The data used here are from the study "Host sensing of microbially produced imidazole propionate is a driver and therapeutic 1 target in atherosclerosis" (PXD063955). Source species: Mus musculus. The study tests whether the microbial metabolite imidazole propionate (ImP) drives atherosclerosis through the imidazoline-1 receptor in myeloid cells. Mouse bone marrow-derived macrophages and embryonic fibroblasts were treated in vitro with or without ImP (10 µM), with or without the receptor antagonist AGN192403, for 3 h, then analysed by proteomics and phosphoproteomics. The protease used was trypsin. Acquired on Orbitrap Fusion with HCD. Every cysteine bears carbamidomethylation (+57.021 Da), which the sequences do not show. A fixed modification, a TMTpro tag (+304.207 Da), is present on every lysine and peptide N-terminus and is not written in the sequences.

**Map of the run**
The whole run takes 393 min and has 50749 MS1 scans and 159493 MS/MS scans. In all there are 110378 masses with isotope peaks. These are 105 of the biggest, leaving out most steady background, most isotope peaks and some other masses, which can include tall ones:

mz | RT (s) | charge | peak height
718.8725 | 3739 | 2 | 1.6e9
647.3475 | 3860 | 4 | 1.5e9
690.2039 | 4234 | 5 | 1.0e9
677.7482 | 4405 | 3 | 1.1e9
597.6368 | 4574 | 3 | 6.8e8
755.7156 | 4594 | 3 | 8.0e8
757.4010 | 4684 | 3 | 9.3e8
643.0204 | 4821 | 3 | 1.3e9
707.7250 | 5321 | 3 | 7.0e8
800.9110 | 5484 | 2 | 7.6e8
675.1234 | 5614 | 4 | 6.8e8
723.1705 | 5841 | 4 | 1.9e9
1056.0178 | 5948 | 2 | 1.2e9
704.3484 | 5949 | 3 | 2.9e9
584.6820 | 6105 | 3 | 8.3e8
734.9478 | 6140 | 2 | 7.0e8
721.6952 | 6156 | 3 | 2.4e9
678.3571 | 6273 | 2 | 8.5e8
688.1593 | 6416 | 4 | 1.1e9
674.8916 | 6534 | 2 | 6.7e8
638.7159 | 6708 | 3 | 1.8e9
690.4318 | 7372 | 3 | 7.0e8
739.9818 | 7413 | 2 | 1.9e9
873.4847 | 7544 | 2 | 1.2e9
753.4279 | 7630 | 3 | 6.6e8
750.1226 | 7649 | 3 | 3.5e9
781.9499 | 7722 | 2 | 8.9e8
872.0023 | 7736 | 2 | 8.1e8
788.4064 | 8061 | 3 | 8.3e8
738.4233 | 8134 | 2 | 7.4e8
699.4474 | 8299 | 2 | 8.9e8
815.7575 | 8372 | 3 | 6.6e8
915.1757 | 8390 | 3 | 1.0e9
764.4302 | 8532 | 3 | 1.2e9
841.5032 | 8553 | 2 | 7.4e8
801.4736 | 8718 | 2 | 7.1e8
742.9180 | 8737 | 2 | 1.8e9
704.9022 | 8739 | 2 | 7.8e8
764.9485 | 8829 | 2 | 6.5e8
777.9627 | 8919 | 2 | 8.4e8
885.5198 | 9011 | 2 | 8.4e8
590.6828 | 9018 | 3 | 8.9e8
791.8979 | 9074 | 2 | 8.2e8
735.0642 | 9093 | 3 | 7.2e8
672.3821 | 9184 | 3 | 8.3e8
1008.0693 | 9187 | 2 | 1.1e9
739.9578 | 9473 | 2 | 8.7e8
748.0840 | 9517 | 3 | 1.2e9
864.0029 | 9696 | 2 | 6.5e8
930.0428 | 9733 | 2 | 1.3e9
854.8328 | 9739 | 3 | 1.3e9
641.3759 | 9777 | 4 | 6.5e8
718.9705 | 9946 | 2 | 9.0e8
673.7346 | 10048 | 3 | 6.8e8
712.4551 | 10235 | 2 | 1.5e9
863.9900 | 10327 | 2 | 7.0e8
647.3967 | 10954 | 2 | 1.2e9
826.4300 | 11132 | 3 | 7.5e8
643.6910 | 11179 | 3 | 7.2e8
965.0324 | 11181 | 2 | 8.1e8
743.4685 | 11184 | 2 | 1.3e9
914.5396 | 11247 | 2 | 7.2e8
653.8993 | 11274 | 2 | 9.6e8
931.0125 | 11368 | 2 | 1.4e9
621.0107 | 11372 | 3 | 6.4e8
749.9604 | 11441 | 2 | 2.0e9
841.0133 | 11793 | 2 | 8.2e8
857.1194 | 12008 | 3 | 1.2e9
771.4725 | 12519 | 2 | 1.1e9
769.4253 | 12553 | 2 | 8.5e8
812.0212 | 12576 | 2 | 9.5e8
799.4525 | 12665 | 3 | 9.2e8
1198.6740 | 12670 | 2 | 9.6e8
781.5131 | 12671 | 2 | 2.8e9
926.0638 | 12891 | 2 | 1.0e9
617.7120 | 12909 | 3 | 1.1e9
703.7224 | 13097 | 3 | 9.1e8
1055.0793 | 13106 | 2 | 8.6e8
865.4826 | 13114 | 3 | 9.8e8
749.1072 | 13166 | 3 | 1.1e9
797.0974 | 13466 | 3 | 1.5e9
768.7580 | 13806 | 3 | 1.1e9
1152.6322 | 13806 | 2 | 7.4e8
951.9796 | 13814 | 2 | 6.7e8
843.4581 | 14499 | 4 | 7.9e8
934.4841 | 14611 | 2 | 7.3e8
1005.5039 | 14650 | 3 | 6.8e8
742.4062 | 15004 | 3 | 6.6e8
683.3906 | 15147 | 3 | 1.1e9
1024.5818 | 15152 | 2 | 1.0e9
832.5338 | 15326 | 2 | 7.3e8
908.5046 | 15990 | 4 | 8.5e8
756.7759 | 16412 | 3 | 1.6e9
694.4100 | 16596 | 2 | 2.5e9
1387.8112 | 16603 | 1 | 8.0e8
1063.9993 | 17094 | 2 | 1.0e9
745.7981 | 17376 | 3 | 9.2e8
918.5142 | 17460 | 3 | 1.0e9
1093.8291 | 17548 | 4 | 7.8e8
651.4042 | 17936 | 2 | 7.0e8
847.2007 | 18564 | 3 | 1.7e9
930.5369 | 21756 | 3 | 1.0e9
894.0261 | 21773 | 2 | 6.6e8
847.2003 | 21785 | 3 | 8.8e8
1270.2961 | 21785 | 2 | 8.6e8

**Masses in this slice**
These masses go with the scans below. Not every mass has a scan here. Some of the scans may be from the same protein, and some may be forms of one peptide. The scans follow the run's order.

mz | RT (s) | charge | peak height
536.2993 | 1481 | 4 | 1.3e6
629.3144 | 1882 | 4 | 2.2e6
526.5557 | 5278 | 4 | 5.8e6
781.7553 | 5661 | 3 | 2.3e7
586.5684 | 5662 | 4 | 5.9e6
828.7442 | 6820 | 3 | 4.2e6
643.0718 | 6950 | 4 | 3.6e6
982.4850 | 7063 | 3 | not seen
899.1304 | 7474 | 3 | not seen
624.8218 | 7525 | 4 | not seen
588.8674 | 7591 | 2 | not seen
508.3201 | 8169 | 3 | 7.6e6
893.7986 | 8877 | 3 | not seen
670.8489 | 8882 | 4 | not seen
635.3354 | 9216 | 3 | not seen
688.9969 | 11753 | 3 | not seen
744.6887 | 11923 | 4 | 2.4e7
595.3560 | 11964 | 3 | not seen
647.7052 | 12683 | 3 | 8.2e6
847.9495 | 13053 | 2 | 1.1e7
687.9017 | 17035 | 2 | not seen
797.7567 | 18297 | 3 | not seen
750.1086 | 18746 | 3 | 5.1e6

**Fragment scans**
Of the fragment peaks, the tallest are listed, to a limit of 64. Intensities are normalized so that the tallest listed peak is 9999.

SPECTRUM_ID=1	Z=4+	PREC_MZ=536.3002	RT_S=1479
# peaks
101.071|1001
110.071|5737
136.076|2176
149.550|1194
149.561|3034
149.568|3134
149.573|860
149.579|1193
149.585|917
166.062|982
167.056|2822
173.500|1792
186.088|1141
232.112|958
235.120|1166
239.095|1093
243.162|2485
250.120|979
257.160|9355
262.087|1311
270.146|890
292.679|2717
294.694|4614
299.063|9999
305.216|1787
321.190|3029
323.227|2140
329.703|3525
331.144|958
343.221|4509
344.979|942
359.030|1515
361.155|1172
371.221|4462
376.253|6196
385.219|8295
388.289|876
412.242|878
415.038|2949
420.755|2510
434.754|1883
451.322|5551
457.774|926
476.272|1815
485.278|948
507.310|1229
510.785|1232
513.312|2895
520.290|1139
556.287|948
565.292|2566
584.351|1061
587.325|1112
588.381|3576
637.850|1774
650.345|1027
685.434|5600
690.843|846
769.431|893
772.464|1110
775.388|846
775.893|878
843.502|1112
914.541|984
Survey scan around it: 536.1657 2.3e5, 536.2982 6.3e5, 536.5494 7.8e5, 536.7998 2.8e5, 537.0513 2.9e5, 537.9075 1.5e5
Assignments: 451.322 y1+ | 588.381 y2+ | 294.694 y2++ | 685.434 y3+ | 343.221 y3++ | 772.464 y4+ | 843.502 y5+ | 914.541 y6+ | 457.774 y6++ | 507.310 y7++ | 587.325 y8++ | 637.850 y9++ | 520.290 y12+++ | 376.253 b1+ | 513.312 b2+ | 257.160 b2++ | 584.351 b3+ | 292.679 b3++ | 321.190 b4++ | 769.431 b5+ | 385.219 b5++ | 434.754 b6++ | 485.278 b7++ | 565.292 b8++ | 650.345 b10++ | 476.272 b7-H2O++ | 556.287 b8-H2O++ | 186.088 GQ internal | 235.120 PH internal | 262.087 TC internal | 331.144 CVA internal | 361.155 VTC internal | 101.071 immonium Q | 110.071 immonium H | 305.216 tag ion
Best candidate: AHAGQVTCVAASPHK
Reliability: confident

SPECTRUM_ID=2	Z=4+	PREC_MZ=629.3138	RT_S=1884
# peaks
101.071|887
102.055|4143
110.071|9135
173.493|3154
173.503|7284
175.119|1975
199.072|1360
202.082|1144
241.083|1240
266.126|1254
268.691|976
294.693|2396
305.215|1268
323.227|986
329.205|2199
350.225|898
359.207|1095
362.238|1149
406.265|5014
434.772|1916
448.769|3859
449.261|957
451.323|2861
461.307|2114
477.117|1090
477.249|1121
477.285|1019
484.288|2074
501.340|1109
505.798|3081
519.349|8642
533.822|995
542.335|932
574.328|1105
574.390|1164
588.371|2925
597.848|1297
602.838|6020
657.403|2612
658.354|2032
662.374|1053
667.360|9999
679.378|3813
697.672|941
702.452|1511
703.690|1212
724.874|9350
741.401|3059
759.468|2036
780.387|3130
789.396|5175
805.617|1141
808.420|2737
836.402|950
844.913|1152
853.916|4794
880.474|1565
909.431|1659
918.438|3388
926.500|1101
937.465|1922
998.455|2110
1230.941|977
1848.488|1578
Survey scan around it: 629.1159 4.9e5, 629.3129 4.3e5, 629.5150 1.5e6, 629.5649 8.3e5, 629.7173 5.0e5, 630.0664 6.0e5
Assignments: 175.119 y1+ | 741.401 y7+ | 505.798 y9++ | 574.328 y10++ | 602.838 y11++ | 667.360 y12++ | 724.874 y13++ | 789.396 y14++ | 853.916 y15++ | 918.438 y16++ | 998.455 y17++ | 406.265 b1+ | 519.349 b2+ | 679.378 b3+ | 808.420 b4+ | 937.465 b5+ | 880.474 y8-NH3+ | 658.354 y12-H2O++ | 780.387 y14-H2O++ | 844.913 y15-H2O++ | 909.431 y16-H2O++ | 501.340 b2-H2O+ | 101.071 immonium Q | 102.055 immonium E | 110.071 immonium H | 305.215 tag ion
Best candidate: TLCEEEDEGHIRPQQAAAR
Reliability: confident

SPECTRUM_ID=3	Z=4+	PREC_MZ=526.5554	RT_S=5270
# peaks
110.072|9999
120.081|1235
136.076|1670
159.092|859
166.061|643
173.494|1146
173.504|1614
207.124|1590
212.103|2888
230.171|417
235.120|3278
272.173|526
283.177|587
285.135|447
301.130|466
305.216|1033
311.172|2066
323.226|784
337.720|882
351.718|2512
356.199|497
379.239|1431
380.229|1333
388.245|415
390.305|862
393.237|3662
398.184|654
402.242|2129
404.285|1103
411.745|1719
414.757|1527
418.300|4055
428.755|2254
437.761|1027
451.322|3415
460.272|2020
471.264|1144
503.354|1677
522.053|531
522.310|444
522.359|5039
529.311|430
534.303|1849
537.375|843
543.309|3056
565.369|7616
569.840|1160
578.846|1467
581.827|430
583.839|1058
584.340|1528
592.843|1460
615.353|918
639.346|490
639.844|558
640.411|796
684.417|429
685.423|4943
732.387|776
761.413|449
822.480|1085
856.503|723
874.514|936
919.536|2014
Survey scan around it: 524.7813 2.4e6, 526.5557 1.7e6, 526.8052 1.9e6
Assignments: 451.322 y1+ | 522.359 y2+ | 685.423 y3+ | 822.480 y4+ | 411.745 y4++ | 919.536 y5+ | 460.272 y5++ | 615.353 y8++ | 418.300 b1+ | 565.369 b2+ | 351.718 b3++ | 402.242 b4++ | 874.514 b5+ | 437.761 b5++ | 543.309 b7++ | 592.843 b8++ | 761.413 y11-NH3++ | 684.417 b3-H2O+ | 393.237 b4-H2O++ | 856.503 b5-H2O+ | 428.755 b5-H2O++ | 534.303 b7-H2O++ | 583.839 b8-H2O++ | 390.305 a1+ | 537.375 a2+ | 522.053 prec-H2O++++ | 207.124 PH-CO internal | 212.103 PN internal | 235.120 PH internal | 285.135 FH internal | 301.130 HY internal | 311.172 PNV internal | 398.184 PHY internal | 110.072 immonium H | 120.081 immonium F | 136.076 immonium Y | 305.216 tag ion | 584.340 b8-H2O++ isotope
Best candidate: LFHTAPNVPHYAK
Reliability: confident

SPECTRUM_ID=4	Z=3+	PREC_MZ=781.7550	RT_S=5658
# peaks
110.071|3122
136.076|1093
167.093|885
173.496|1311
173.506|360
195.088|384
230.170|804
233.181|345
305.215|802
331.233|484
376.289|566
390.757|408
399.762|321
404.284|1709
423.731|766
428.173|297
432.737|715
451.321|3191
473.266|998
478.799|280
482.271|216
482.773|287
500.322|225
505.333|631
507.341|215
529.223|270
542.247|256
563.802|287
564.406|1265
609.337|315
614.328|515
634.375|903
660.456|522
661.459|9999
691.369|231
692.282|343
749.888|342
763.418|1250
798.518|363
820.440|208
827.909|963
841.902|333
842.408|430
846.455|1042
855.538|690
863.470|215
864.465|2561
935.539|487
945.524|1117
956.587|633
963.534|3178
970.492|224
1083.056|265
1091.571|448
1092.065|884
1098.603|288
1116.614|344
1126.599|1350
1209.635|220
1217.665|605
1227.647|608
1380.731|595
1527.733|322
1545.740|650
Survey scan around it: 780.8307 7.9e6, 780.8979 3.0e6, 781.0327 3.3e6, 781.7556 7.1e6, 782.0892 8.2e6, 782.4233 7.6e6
Assignments: 451.321 y1+ | 564.406 y2+ | 661.459 y3+ | 331.233 y3++ | 798.518 y4+ | 399.762 y4++ | 855.538 y5+ | 956.587 y6+ | 478.799 y6++ | 1116.614 y7+ | 1217.665 y8+ | 609.337 y8++ | 1380.731 y9+ | 970.492 y14++ | 404.284 b1+ | 505.333 b2+ | 634.375 b3+ | 763.418 b4+ | 864.465 b5+ | 963.534 b6+ | 1126.599 b7+ | 1227.647 b8+ | 1545.740 b11+ | 841.902 b12++ | 1098.603 y7-H2O+ | 846.455 b5-H2O+ | 945.524 b6-H2O+ | 1209.635 b8-H2O+ | 1527.733 b11-H2O+ | 376.289 a1+ | 935.539 a6+ | 167.093 GH-CO internal | 195.088 GH internal | 110.071 immonium H | 136.076 immonium Y | 305.215 tag ion | 842.408 b12++ isotope
Best candidate: VTEETVYTCTGHPLK
Reliability: confident

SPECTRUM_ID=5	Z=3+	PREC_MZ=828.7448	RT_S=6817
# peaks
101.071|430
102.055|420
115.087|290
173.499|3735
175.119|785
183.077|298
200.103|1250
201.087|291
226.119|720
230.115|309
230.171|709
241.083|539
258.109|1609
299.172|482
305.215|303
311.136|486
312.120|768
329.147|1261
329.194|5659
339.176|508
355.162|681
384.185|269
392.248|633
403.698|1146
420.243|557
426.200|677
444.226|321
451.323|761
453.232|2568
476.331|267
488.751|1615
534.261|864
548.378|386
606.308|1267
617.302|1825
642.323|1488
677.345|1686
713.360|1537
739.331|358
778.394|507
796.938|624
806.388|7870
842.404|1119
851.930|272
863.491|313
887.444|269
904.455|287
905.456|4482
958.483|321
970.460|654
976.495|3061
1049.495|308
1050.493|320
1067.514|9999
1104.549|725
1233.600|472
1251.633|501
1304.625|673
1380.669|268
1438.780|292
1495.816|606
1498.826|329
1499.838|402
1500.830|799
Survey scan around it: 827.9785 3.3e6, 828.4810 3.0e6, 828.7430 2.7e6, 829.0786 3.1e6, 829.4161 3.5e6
Assignments: 175.119 y1+ | 329.194 y3+ | 444.226 y4+ | 642.323 y6+ | 713.360 y7+ | 842.404 y8+ | 970.460 y9+ | 1067.514 y10+ | 534.261 y10++ | 1251.633 y12+ | 1380.669 y13+ | 904.455 y17++ | 420.243 b1+ | 606.308 b3+ | 677.345 b4+ | 806.388 b5+ | 905.456 b6+ | 976.495 b7+ | 1104.549 b8+ | 1233.600 b9+ | 1304.625 b10+ | 1049.495 y10-H2O+ | 1050.493 y10-NH3+ | 887.444 b6-H2O+ | 958.483 b7-H2O+ | 392.248 a1+ | 778.394 a5+ | 183.077 EA-H2O internal | 200.103 AQ internal | 201.087 EA internal | 226.119 PQ internal | 230.115 QE-CO internal | 258.109 QE internal | 299.172 VAQ internal | 311.136 AQE-H2O internal | 329.147 AQE internal | 355.162 PQE internal | 426.200 PQEA internal | 101.071 immonium Q | 102.055 immonium E | 305.215 tag ion
Best candidate: DGEAEVAQEAIPQEAPTDGPR
Reliability: confident

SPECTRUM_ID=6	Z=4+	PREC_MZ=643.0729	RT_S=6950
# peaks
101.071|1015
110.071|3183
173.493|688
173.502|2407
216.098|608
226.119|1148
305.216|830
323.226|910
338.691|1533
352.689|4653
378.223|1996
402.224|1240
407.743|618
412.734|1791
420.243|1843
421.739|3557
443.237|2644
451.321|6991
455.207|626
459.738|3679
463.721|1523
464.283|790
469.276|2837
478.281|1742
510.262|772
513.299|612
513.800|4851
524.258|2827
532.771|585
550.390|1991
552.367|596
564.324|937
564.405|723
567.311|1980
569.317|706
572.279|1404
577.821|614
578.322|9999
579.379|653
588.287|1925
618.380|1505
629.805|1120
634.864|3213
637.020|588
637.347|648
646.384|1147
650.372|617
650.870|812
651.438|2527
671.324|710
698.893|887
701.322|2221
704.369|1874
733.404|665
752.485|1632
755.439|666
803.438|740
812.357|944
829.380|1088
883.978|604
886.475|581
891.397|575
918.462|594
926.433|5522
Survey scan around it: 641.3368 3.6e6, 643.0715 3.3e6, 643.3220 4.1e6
Assignments: 443.237 y5+ | 572.279 y6+ | 701.322 y7+ | 829.380 y8+ | 926.433 y9+ | 463.721 y9++ | 618.380 b3+ | 755.439 b4+ | 378.223 b4++ | 421.739 b5++ | 478.281 b6++ | 513.800 b7++ | 578.322 b8++ | 634.864 b9++ | 698.893 b10++ | 812.357 y8-NH3+ | 455.207 y9-NH3++ | 412.734 b5-H2O++ | 469.276 b6-H2O++ | 569.317 b8-H2O++ | 733.404 b11-H2O++ | 216.098 QS internal | 226.119 PQ internal | 101.071 immonium Q | 110.071 immonium H | 305.216 tag ion
Best candidate: ELAHSLAELQSCPQEEGPGGR
Reliability: confident

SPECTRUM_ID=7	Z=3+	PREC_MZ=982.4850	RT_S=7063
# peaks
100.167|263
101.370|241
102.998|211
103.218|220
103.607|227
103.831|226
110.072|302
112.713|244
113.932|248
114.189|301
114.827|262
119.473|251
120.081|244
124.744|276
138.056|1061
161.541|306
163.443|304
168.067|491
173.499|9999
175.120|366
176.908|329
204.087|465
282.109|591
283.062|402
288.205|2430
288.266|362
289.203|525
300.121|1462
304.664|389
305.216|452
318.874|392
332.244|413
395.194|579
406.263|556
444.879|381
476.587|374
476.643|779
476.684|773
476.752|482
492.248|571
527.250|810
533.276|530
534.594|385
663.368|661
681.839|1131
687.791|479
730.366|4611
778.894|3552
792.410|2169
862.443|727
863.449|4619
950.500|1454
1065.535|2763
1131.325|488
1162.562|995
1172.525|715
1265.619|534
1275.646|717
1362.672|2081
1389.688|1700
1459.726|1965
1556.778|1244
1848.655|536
Assignments: 175.120 y1+ | 288.205 y2+ | 1065.535 y9+ | 533.276 y9++ | 1265.619 y11+ | 1362.672 y12+ | 681.839 y12++ | 1459.726 y13+ | 730.366 y13++ | 1556.778 y14+ | 778.894 y14++ | 406.263 b1+ | 663.368 b3+ | 792.410 b4+ | 863.449 b5+ | 1162.562 b8+ | 1275.646 b9+ | 1389.688 b10+ | 282.109 PSD-H2O internal | 300.121 PSD internal | 395.194 PPAE internal | 492.248 PPPAE internal | 527.250 PSDLN internal | 110.072 immonium H | 305.216 tag ion
Best candidate: TQEEAPSDLNPPPAEPEEHLGDLR
Reliability: confident

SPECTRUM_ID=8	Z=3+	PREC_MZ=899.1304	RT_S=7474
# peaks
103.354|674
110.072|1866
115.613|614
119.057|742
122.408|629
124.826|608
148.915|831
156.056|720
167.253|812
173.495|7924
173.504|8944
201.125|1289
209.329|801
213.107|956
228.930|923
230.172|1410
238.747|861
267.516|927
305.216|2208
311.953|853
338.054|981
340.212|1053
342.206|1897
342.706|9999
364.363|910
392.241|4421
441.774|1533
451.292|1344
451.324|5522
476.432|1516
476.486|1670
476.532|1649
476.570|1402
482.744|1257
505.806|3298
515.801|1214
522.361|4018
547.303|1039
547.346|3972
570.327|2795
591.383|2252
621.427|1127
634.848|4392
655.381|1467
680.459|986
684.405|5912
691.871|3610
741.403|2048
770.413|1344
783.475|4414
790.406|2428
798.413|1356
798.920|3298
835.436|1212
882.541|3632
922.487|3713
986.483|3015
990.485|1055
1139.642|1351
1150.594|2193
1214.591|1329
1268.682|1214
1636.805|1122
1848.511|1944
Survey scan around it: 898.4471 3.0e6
Assignments: 451.324 y1+ | 655.381 y3+ | 770.413 y4+ | 986.483 y6+ | 1214.591 y8+ | 547.346 b2+ | 684.405 b3+ | 342.706 b3++ | 783.475 b4+ | 392.241 b4++ | 882.541 b5+ | 441.774 b5++ | 505.806 b6++ | 1139.642 b7+ | 570.327 b7++ | 1268.682 b8+ | 634.848 b8++ | 691.871 b9++ | 741.403 b10++ | 798.920 b11++ | 591.383 y3-CH4SO+ | 922.487 y6-CH4SO+ | 1150.594 y8-CH4SO+ | 790.406 b11-NH3++ | 201.125 IS internal | 110.072 immonium H | 305.216 tag ion
Best candidate: LEHVVQEENVDISEDGM(ox)K
Reliability: confident

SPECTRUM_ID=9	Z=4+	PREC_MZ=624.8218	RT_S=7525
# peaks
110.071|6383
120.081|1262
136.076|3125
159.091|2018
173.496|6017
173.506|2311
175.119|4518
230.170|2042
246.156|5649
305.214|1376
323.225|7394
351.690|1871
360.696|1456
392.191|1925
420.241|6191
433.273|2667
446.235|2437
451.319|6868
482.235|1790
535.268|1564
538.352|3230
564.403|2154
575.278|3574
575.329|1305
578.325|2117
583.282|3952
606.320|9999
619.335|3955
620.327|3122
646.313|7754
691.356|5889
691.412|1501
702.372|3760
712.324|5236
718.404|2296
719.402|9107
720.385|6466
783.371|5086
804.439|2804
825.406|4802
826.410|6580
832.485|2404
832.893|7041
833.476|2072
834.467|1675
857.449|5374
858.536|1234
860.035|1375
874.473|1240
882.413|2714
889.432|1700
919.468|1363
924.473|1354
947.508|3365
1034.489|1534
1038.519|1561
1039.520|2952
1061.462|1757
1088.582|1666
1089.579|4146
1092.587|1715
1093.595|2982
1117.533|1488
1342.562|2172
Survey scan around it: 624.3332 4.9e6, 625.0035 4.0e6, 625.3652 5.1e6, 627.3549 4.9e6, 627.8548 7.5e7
Assignments: no ion series assigned
Best candidate: not identified

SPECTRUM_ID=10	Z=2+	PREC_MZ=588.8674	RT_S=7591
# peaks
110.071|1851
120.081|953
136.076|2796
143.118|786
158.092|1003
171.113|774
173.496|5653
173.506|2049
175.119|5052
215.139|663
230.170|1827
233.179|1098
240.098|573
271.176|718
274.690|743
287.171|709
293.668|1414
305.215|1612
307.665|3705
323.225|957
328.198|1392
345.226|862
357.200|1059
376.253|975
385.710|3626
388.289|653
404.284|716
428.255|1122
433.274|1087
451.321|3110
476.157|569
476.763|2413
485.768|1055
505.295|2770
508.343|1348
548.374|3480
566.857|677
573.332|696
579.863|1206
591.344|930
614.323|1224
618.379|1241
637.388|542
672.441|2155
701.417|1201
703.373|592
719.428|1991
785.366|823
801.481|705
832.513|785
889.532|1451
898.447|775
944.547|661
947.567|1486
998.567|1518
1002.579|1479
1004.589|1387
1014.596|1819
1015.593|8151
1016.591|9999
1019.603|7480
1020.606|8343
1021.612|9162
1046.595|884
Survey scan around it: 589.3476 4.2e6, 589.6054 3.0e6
Assignments: 175.119 y1+ | 345.226 y3+ | 672.441 y6+ | 801.481 y7+ | 376.253 b1+ | 505.295 b2+ | 618.379 b3+ | 719.428 b4+ | 832.513 b5+ | 889.532 b6+ | 158.092 y1-NH3+ | 271.176 y2-NH3+ | 328.198 y3-NH3+ | 701.417 b4-H2O+ | 579.863 prec-H2O++ | 305.215 tag ion
Best candidate: AELTLGLR
Reliability: confident

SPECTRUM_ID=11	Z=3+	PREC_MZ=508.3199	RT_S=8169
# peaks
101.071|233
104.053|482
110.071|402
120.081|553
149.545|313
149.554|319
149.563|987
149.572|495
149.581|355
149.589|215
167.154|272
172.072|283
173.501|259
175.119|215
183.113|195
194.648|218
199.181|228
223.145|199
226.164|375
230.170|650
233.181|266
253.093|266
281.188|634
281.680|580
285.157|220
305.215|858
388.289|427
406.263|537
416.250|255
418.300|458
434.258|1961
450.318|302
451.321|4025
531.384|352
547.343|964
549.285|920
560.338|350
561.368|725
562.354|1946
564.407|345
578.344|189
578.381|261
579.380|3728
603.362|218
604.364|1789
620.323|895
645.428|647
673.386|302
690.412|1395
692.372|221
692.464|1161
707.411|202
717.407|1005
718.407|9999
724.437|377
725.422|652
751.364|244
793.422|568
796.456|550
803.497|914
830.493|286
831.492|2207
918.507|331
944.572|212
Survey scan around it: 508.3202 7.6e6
Assignments: 451.321 y1+ | 226.164 y1++ | 579.380 y2+ | 692.464 y3+ | 434.258 b1+ | 547.343 b2+ | 604.364 b3+ | 718.407 b4+ | 831.492 b5+ | 944.572 b6+ | 561.368 y2-H2O+ | 562.354 y2-NH3+ | 281.680 y2-NH3++ | 406.263 a1+ | 690.412 a4+ | 803.497 a5+ | 172.072 GN internal | 285.157 LGN internal | 101.071 immonium Q | 305.215 tag ion
Best candidate: ELGNIIQK
Reliability: confident

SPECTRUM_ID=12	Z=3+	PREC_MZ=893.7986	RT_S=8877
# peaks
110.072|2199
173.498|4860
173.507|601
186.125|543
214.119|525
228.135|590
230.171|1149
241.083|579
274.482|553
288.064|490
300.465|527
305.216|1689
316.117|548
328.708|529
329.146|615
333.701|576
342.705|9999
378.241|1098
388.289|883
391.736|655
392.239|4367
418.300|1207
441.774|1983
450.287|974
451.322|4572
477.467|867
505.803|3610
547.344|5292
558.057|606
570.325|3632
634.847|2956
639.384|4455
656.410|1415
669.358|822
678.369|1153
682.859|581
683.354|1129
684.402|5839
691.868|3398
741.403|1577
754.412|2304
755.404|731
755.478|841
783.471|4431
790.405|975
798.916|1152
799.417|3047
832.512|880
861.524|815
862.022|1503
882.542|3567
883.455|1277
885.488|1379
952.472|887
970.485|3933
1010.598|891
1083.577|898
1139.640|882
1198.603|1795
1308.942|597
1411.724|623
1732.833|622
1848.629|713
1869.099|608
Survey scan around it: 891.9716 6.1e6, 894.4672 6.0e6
Compared with scan 8, this peptide measures about 16.00 Da lighter. The peaks in common include scan 8's b6++, b7+, b7++, b8++, b9++, b10++, b11++ and y1+. Shifted by that mass: scan 8's y3+ to 639.384, y4+ to 754.412, y6+ to 970.485, y8+ to 1198.603.
Assignments: 451.322 y1+ | 639.384 y3+ | 754.412 y4+ | 883.455 y5+ | 970.485 y6+ | 1083.577 y7+ | 1198.603 y8+ | 1411.724 y10+ | 418.300 b1+ | 547.344 b2+ | 684.402 b3+ | 342.705 b3++ | 783.471 b4+ | 392.239 b4++ | 882.542 b5+ | 441.774 b5++ | 1010.598 b6+ | 505.803 b6++ | 1139.640 b7+ | 570.325 b7++ | 634.847 b8++ | 691.868 b9++ | 741.403 b10++ | 798.916 b11++ | 952.472 y6-H2O+ | 333.701 b3-H2O++ | 682.859 b9-H2O++ | 683.354 b9-NH3++ | 790.405 b11-NH3++ | 656.410 a3+ | 755.478 a4+ | 186.125 NV-CO internal | 214.119 NV internal | 228.135 VQ internal | 329.146 NVD internal | 110.072 immonium H | 305.216 tag ion
Best candidate: LEHVVQEENVDISEDGMK
Reliability: confident

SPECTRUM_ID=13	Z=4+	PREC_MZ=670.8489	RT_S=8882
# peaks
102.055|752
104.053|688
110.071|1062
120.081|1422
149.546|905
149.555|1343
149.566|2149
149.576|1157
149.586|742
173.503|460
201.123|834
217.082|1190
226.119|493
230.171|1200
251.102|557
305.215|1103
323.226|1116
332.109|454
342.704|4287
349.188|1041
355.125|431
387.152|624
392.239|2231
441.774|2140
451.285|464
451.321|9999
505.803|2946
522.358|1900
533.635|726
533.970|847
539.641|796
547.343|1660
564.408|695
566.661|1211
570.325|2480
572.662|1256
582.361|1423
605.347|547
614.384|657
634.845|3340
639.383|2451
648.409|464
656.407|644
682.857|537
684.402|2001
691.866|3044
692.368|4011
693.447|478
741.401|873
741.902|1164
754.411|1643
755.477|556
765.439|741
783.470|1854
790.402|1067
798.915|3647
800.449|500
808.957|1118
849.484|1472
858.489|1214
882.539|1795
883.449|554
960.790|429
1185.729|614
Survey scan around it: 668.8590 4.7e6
Assignments: 451.321 y1+ | 582.361 y2+ | 639.383 y3+ | 754.411 y4+ | 883.449 y5+ | 547.343 b2+ | 684.402 b3+ | 342.704 b3++ | 783.470 b4+ | 392.239 b4++ | 882.539 b5+ | 441.774 b5++ | 505.803 b6++ | 570.325 b7++ | 634.845 b8++ | 691.866 b9++ | 741.401 b10++ | 798.915 b11++ | 682.857 b9-H2O++ | 790.402 b11-NH3++ | 656.407 a3+ | 755.477 a4+ | 201.123 IS internal | 217.082 SE internal | 332.109 SED internal | 387.152 QEE internal | 102.055 immonium E | 104.053 immonium M | 110.071 immonium H | 305.215 tag ion | 692.368 b9++ isotope | 741.902 b10++ isotope
Best candidate: LEHVVQEENVDISEDGMK via the M+1 peak
Reliability: confident

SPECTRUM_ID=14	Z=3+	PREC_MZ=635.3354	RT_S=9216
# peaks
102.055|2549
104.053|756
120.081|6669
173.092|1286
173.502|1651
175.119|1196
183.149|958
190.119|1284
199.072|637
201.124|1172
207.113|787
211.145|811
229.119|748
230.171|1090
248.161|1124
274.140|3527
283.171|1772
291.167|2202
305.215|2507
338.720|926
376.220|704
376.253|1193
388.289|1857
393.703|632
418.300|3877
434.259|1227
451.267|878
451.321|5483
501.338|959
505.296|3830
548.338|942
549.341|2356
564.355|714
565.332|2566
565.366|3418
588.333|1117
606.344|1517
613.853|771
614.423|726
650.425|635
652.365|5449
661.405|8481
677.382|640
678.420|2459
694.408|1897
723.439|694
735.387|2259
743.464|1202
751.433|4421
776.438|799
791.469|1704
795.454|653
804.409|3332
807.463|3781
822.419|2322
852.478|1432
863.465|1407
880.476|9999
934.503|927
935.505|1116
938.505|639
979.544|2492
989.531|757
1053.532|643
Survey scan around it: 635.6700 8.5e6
Assignments: 175.119 y1+ | 451.267 y3+ | 564.355 y4+ | 661.405 y5+ | 776.438 y6+ | 863.465 y7+ | 934.503 y8+ | 434.259 b1+ | 505.296 b2+ | 606.344 b3+ | 735.387 b4+ | 822.419 b5+ | 588.333 b3-H2O+ | 804.409 b5-H2O+ | 102.055 immonium E | 120.081 immonium F | 305.215 tag ion | 935.505 y8+ isotope
Best candidate: EATESFASDPILYR via the M+1 peak
Reliability: fairly confident
Other candidates: LLM(ox)EQETSAYSRR (doubtful)
Probably co-isolated: LM(ox)IEMDGTENK, charge 3, m/z 635.67; its peaks: 451.321 y1+ | 565.332 b2+ | 565.366 y2+ | 678.420 b3+ | 694.408 y3+ | 795.454 y4+ | 807.463 b4+ | 852.478 y5+ | 938.505 b5+ | 1053.532 b6+

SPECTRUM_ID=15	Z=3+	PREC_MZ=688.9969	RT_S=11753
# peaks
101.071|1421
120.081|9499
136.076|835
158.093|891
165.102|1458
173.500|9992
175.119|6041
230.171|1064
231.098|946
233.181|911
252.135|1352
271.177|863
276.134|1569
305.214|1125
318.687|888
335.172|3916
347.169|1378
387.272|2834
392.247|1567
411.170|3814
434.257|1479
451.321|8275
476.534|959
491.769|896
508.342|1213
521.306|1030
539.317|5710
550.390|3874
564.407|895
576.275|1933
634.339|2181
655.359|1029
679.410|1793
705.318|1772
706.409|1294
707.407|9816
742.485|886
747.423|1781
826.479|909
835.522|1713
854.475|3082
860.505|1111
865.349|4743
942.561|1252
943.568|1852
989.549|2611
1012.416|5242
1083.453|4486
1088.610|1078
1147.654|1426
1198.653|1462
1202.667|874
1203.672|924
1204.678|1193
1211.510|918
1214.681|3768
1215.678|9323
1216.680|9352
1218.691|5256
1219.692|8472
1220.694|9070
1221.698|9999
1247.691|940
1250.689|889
Assignments: 175.119 y1+ | 347.169 y3+ | 576.275 y5+ | 705.318 y6+ | 865.349 y7+ | 1012.416 y8+ | 1083.453 y9+ | 1211.510 y10+ | 392.247 b1+ | 539.317 b2+ | 707.407 b4+ | 854.475 b5+ | 158.093 y1-NH3+ | 521.306 b2-H2O+ | 679.410 a4+ | 826.479 a5+ | 101.071 immonium Q | 120.081 immonium F | 305.214 tag ion
Best candidate: SFPAFQAFCETQGDR
Reliability: confident
Probably co-isolated: EAEILEVLR, charge 2, m/z 688.41; its peaks: 387.272 y3+ | 634.339 b3+ | 742.485 y6+ | 747.423 b4+ | 860.505 b5+ | 942.561 y8+ | 989.549 b6+

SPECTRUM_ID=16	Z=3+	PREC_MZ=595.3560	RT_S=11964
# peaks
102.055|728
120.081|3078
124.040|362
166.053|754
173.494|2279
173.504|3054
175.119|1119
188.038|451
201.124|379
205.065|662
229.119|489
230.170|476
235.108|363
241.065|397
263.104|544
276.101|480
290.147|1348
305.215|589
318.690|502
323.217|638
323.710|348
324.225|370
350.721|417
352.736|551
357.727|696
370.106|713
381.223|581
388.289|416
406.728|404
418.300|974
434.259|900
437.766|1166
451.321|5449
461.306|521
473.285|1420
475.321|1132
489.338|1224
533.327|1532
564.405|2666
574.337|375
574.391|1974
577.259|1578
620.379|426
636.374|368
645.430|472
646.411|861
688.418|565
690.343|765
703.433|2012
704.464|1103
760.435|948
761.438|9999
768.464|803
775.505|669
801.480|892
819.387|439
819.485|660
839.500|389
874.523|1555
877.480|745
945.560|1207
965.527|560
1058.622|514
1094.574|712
Assignments: 451.321 y1+ | 564.405 y2+ | 768.464 y4+ | 839.500 y5+ | 434.259 b1+ | 533.327 b2+ | 646.411 b3+ | 761.438 b4+ | 874.523 b5+ | 945.560 b6+ | 704.464 y4-CH4SO+ | 775.505 y5-CH4SO+ | 276.101 AGM(ox) internal | 102.055 immonium E | 305.215 tag ion
Best candidate: EVLDIAAGM(ox)IK
Reliability: confident

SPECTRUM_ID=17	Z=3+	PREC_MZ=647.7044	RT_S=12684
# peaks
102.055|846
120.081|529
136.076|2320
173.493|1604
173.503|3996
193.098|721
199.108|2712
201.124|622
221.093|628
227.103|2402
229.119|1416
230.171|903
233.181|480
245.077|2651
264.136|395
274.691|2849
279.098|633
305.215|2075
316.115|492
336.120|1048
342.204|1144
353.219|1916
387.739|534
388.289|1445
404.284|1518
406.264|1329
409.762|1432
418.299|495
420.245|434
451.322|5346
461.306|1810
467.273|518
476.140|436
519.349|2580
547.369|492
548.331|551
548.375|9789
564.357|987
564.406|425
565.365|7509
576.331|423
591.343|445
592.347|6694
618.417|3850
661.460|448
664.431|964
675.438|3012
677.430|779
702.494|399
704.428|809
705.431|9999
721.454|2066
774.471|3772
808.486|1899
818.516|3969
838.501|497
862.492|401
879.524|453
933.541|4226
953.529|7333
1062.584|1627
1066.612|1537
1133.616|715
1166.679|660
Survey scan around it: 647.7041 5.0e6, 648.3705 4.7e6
Assignments: 451.322 y1+ | 565.365 y2+ | 664.431 y3+ | 721.454 y4+ | 808.486 y5+ | 879.524 y6+ | 404.284 b1+ | 461.306 b2+ | 592.347 b3+ | 705.431 b4+ | 818.516 b5+ | 933.541 b6+ | 1062.584 b7+ | 1133.616 b8+ | 704.428 y4-NH3+ | 862.492 y6-NH3+ | 564.357 a3+ | 201.124 LD-CO internal | 229.119 LD internal | 245.077 DE internal | 316.115 DEA internal | 342.204 LLD internal | 102.055 immonium E | 305.215 tag ion
Best candidate: VGMLLDEASGVNK
Reliability: confident

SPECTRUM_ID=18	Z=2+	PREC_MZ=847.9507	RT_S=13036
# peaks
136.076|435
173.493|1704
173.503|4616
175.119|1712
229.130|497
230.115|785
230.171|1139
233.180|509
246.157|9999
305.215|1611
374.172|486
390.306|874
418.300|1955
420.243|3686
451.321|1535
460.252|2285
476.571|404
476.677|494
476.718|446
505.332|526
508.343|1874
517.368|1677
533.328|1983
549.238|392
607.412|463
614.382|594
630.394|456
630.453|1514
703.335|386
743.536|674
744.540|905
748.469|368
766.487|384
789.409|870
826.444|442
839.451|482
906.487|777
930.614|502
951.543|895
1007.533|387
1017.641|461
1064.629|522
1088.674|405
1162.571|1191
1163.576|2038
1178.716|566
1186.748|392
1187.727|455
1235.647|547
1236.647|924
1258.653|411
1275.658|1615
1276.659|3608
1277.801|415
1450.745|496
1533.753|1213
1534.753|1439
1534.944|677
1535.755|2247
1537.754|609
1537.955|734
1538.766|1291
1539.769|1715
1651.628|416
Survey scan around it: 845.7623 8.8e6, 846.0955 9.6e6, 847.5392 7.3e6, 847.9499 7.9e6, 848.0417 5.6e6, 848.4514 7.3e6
Assignments: 175.119 y1+ | 246.157 y2+ | 460.252 y4+ | 789.409 y7+ | 1162.571 y10+ | 1275.658 y11+ | 420.243 b1+ | 533.328 b2+ | 906.487 b5+ | 1007.533 b6+ | 1235.647 b8+ | 229.130 y2-NH3+ | 505.332 a2+ | 374.172 PFE internal | 703.335 PFETLD internal | 305.215 tag ion
Best candidate: DLPFETLDVDAR
Reliability: confident
Probably co-isolated: LVLLGESAVGK, charge 2, m/z 847.54; its peaks: 451.321 y1+ | 508.343 y2+ | 517.368 b2+ | 607.412 y3+ | 630.453 b3+ | 743.536 b4+ | 951.543 y7+ | 1064.629 y8+

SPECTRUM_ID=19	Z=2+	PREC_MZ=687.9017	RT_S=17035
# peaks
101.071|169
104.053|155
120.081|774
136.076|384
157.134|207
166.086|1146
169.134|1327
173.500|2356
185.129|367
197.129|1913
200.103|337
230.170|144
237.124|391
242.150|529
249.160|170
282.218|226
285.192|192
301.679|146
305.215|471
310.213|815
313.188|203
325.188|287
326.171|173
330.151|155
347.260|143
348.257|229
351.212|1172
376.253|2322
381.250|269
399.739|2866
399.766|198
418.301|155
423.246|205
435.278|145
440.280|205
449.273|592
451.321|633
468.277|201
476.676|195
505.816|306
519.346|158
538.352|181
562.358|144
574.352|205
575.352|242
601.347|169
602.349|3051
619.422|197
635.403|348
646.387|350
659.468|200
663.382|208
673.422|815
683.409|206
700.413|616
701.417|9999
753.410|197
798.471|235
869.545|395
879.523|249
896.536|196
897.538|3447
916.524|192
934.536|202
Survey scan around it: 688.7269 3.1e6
Assignments: 166.086 y1+ | 237.124 y2+ | 376.253 b1+ | 602.349 b3+ | 701.417 b4+ | 798.471 b5+ | 897.538 b6+ | 683.409 b4-H2O+ | 879.523 b6-H2O+ | 348.257 a1+ | 574.352 a3+ | 673.422 a4+ | 869.545 a6+ | 157.134 IA-CO internal | 169.134 VP-CO internal | 185.129 IA internal | 197.129 VP internal | 200.103 AGA internal | 242.150 IAG internal | 310.213 PVI internal | 313.188 IAGA internal | 326.171 PEV internal | 381.250 PVIA internal | 120.081 immonium F | 305.215 tag ion
Best candidate: APEVPVIAGAF
Reliability: confident

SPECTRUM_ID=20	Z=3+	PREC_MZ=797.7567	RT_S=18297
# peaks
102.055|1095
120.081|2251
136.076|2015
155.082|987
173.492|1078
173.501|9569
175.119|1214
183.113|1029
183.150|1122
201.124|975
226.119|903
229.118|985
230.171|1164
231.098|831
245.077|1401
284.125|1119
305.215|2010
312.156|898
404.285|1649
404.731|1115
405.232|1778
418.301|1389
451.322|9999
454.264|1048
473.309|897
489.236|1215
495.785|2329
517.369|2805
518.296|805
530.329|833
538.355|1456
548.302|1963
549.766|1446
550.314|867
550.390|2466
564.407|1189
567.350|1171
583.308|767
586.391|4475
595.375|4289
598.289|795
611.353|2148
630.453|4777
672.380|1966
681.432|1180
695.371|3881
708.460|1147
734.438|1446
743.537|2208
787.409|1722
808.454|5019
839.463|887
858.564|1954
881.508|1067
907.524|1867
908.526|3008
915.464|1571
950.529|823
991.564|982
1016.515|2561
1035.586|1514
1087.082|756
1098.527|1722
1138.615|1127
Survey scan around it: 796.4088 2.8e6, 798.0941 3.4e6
Assignments: 175.119 y1+ | 672.380 y6+ | 787.409 y7+ | 915.464 y8+ | 1016.515 y9+ | 418.301 b1+ | 517.369 b2+ | 630.453 b3+ | 743.537 b4+ | 858.564 b5+ | 102.055 immonium E | 305.215 tag ion
Best candidate: LVILDEADAMTQDAQNALR
Reliability: confident
Probably co-isolated: GADFLVTEVENGGSLGSK, charge 3, m/z 796.77; its peaks: 451.322 y1+ | 538.355 y2+ | 548.302 b3+ | 595.375 y3+ | 695.371 b4+ | 708.460 y4+ | 808.454 b5+ | 907.524 b6+

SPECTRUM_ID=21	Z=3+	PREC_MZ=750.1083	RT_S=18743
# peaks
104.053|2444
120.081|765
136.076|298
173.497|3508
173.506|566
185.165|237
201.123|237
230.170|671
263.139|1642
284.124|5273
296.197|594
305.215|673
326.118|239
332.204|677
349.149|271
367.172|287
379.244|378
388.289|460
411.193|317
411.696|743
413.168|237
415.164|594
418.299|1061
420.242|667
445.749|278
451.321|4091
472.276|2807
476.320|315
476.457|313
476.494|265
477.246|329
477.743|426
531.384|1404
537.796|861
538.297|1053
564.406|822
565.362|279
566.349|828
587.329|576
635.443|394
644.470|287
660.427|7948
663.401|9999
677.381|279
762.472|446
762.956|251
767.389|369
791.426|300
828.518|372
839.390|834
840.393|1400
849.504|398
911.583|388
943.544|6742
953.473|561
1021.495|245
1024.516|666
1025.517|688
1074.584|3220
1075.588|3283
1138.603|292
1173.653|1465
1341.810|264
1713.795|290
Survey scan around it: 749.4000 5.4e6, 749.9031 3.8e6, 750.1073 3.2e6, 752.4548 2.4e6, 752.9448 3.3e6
Assignments: 451.321 y1+ | 566.349 y2+ | 663.401 y3+ | 332.204 y3++ | 762.472 y4+ | 849.504 y5+ | 418.299 b1+ | 531.384 b2+ | 660.427 b3+ | 828.518 b5+ | 943.544 b6+ | 1074.584 b7+ | 1173.653 b8+ | 201.123 LS internal | 284.124 PAD internal | 413.168 EPAD internal | 415.164 PADM internal | 104.053 immonium M | 305.215 tag ion | 1075.588 b7+ isotope
Best candidate: LLEPADMVLLSVPDK
Reliability: confident

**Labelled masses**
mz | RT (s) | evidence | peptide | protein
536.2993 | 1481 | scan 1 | AHAGQVTCVAASPHK | Wdr77
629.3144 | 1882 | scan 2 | TLCEEEDEGHIRPQQAAAR | Ehbp1l1
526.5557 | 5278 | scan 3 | LFHTAPNVPHYAK | Metap1
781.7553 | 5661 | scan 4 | VTEETVYTCTGHPLK | Rfc5
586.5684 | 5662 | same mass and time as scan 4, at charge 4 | VTEETVYTCTGHPLK | Rfc5
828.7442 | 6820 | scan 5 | DGEAEVAQEAIPQEAPTDGPR | Ehbp1l1
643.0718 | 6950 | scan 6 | ELAHSLAELQSCPQEEGPGGR | Smtn
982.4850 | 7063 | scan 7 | TQEEAPSDLNPPPAEPEEHLGDLR | Ehbp1l1
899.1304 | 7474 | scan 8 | LEHVVQEENVDISEDGM(ox)K | Rfc5
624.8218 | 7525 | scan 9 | unknown | -
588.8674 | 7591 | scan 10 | AELTLGLR | Smtn
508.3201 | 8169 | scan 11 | ELGNIIQK | Metap1
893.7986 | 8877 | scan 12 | LEHVVQEENVDISEDGMK | Rfc5
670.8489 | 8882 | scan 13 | LEHVVQEENVDISEDGMK via the M+1 peak | Rfc5
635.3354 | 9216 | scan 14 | EATESFASDPILYR via the M+1 peak | Pkm
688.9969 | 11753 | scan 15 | SFPAFQAFCETQGDR | Exosc10
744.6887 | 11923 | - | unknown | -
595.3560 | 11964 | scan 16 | EVLDIAAGM(ox)IK | Metap1
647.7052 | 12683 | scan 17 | VGMLLDEASGVNK | Exosc10
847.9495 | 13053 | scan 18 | DLPFETLDVDAR | Mrpl39
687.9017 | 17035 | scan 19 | APEVPVIAGAF | Mrpl39
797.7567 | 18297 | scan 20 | LVILDEADAMTQDAQNALR | Rfc5
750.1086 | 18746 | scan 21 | LLEPADMVLLSVPDK | Ehbp1l1

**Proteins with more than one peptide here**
- Scans 2, 5, 7 and 21: 4 peptides of EH domain-binding protein 1-like protein 1 (Ehbp1l1, Q99MS7). These scans cover residues 219-237, 464-487, 1287-1301 and 1394-1414 of its 1716 residues.
- Scans 3, 11 and 16: 3 peptides of Methionine aminopeptidase 1 (Metap1, Q8BP48). These scans cover residues 148-158, 271-278 and 299-311 of its 386 residues.
- Scans 4, 8, 12, 13 and 20: 3 peptides of Replication factor C subunit 5 (Rfc5, Q9D0F6). These scans cover residues 120-138, 185-202 and 229-243 of its 339 residues.
- Scans 6 and 10: 2 peptides of Smoothelin (Smtn, Q921U8). These scans cover residues 397-417 and 484-491 of its 923 residues.
- Scans 15 and 17: 2 peptides of Exosome complex component 10 (Exosc10, P56960). These scans cover residues 65-79 and 124-136 of its 887 residues.
- Scans 18 and 19: 2 peptides of Large ribosomal subunit protein mL39 (Mrpl39, Q9JKF7). These scans cover residues 166-176 and 210-221 of its 336 residues.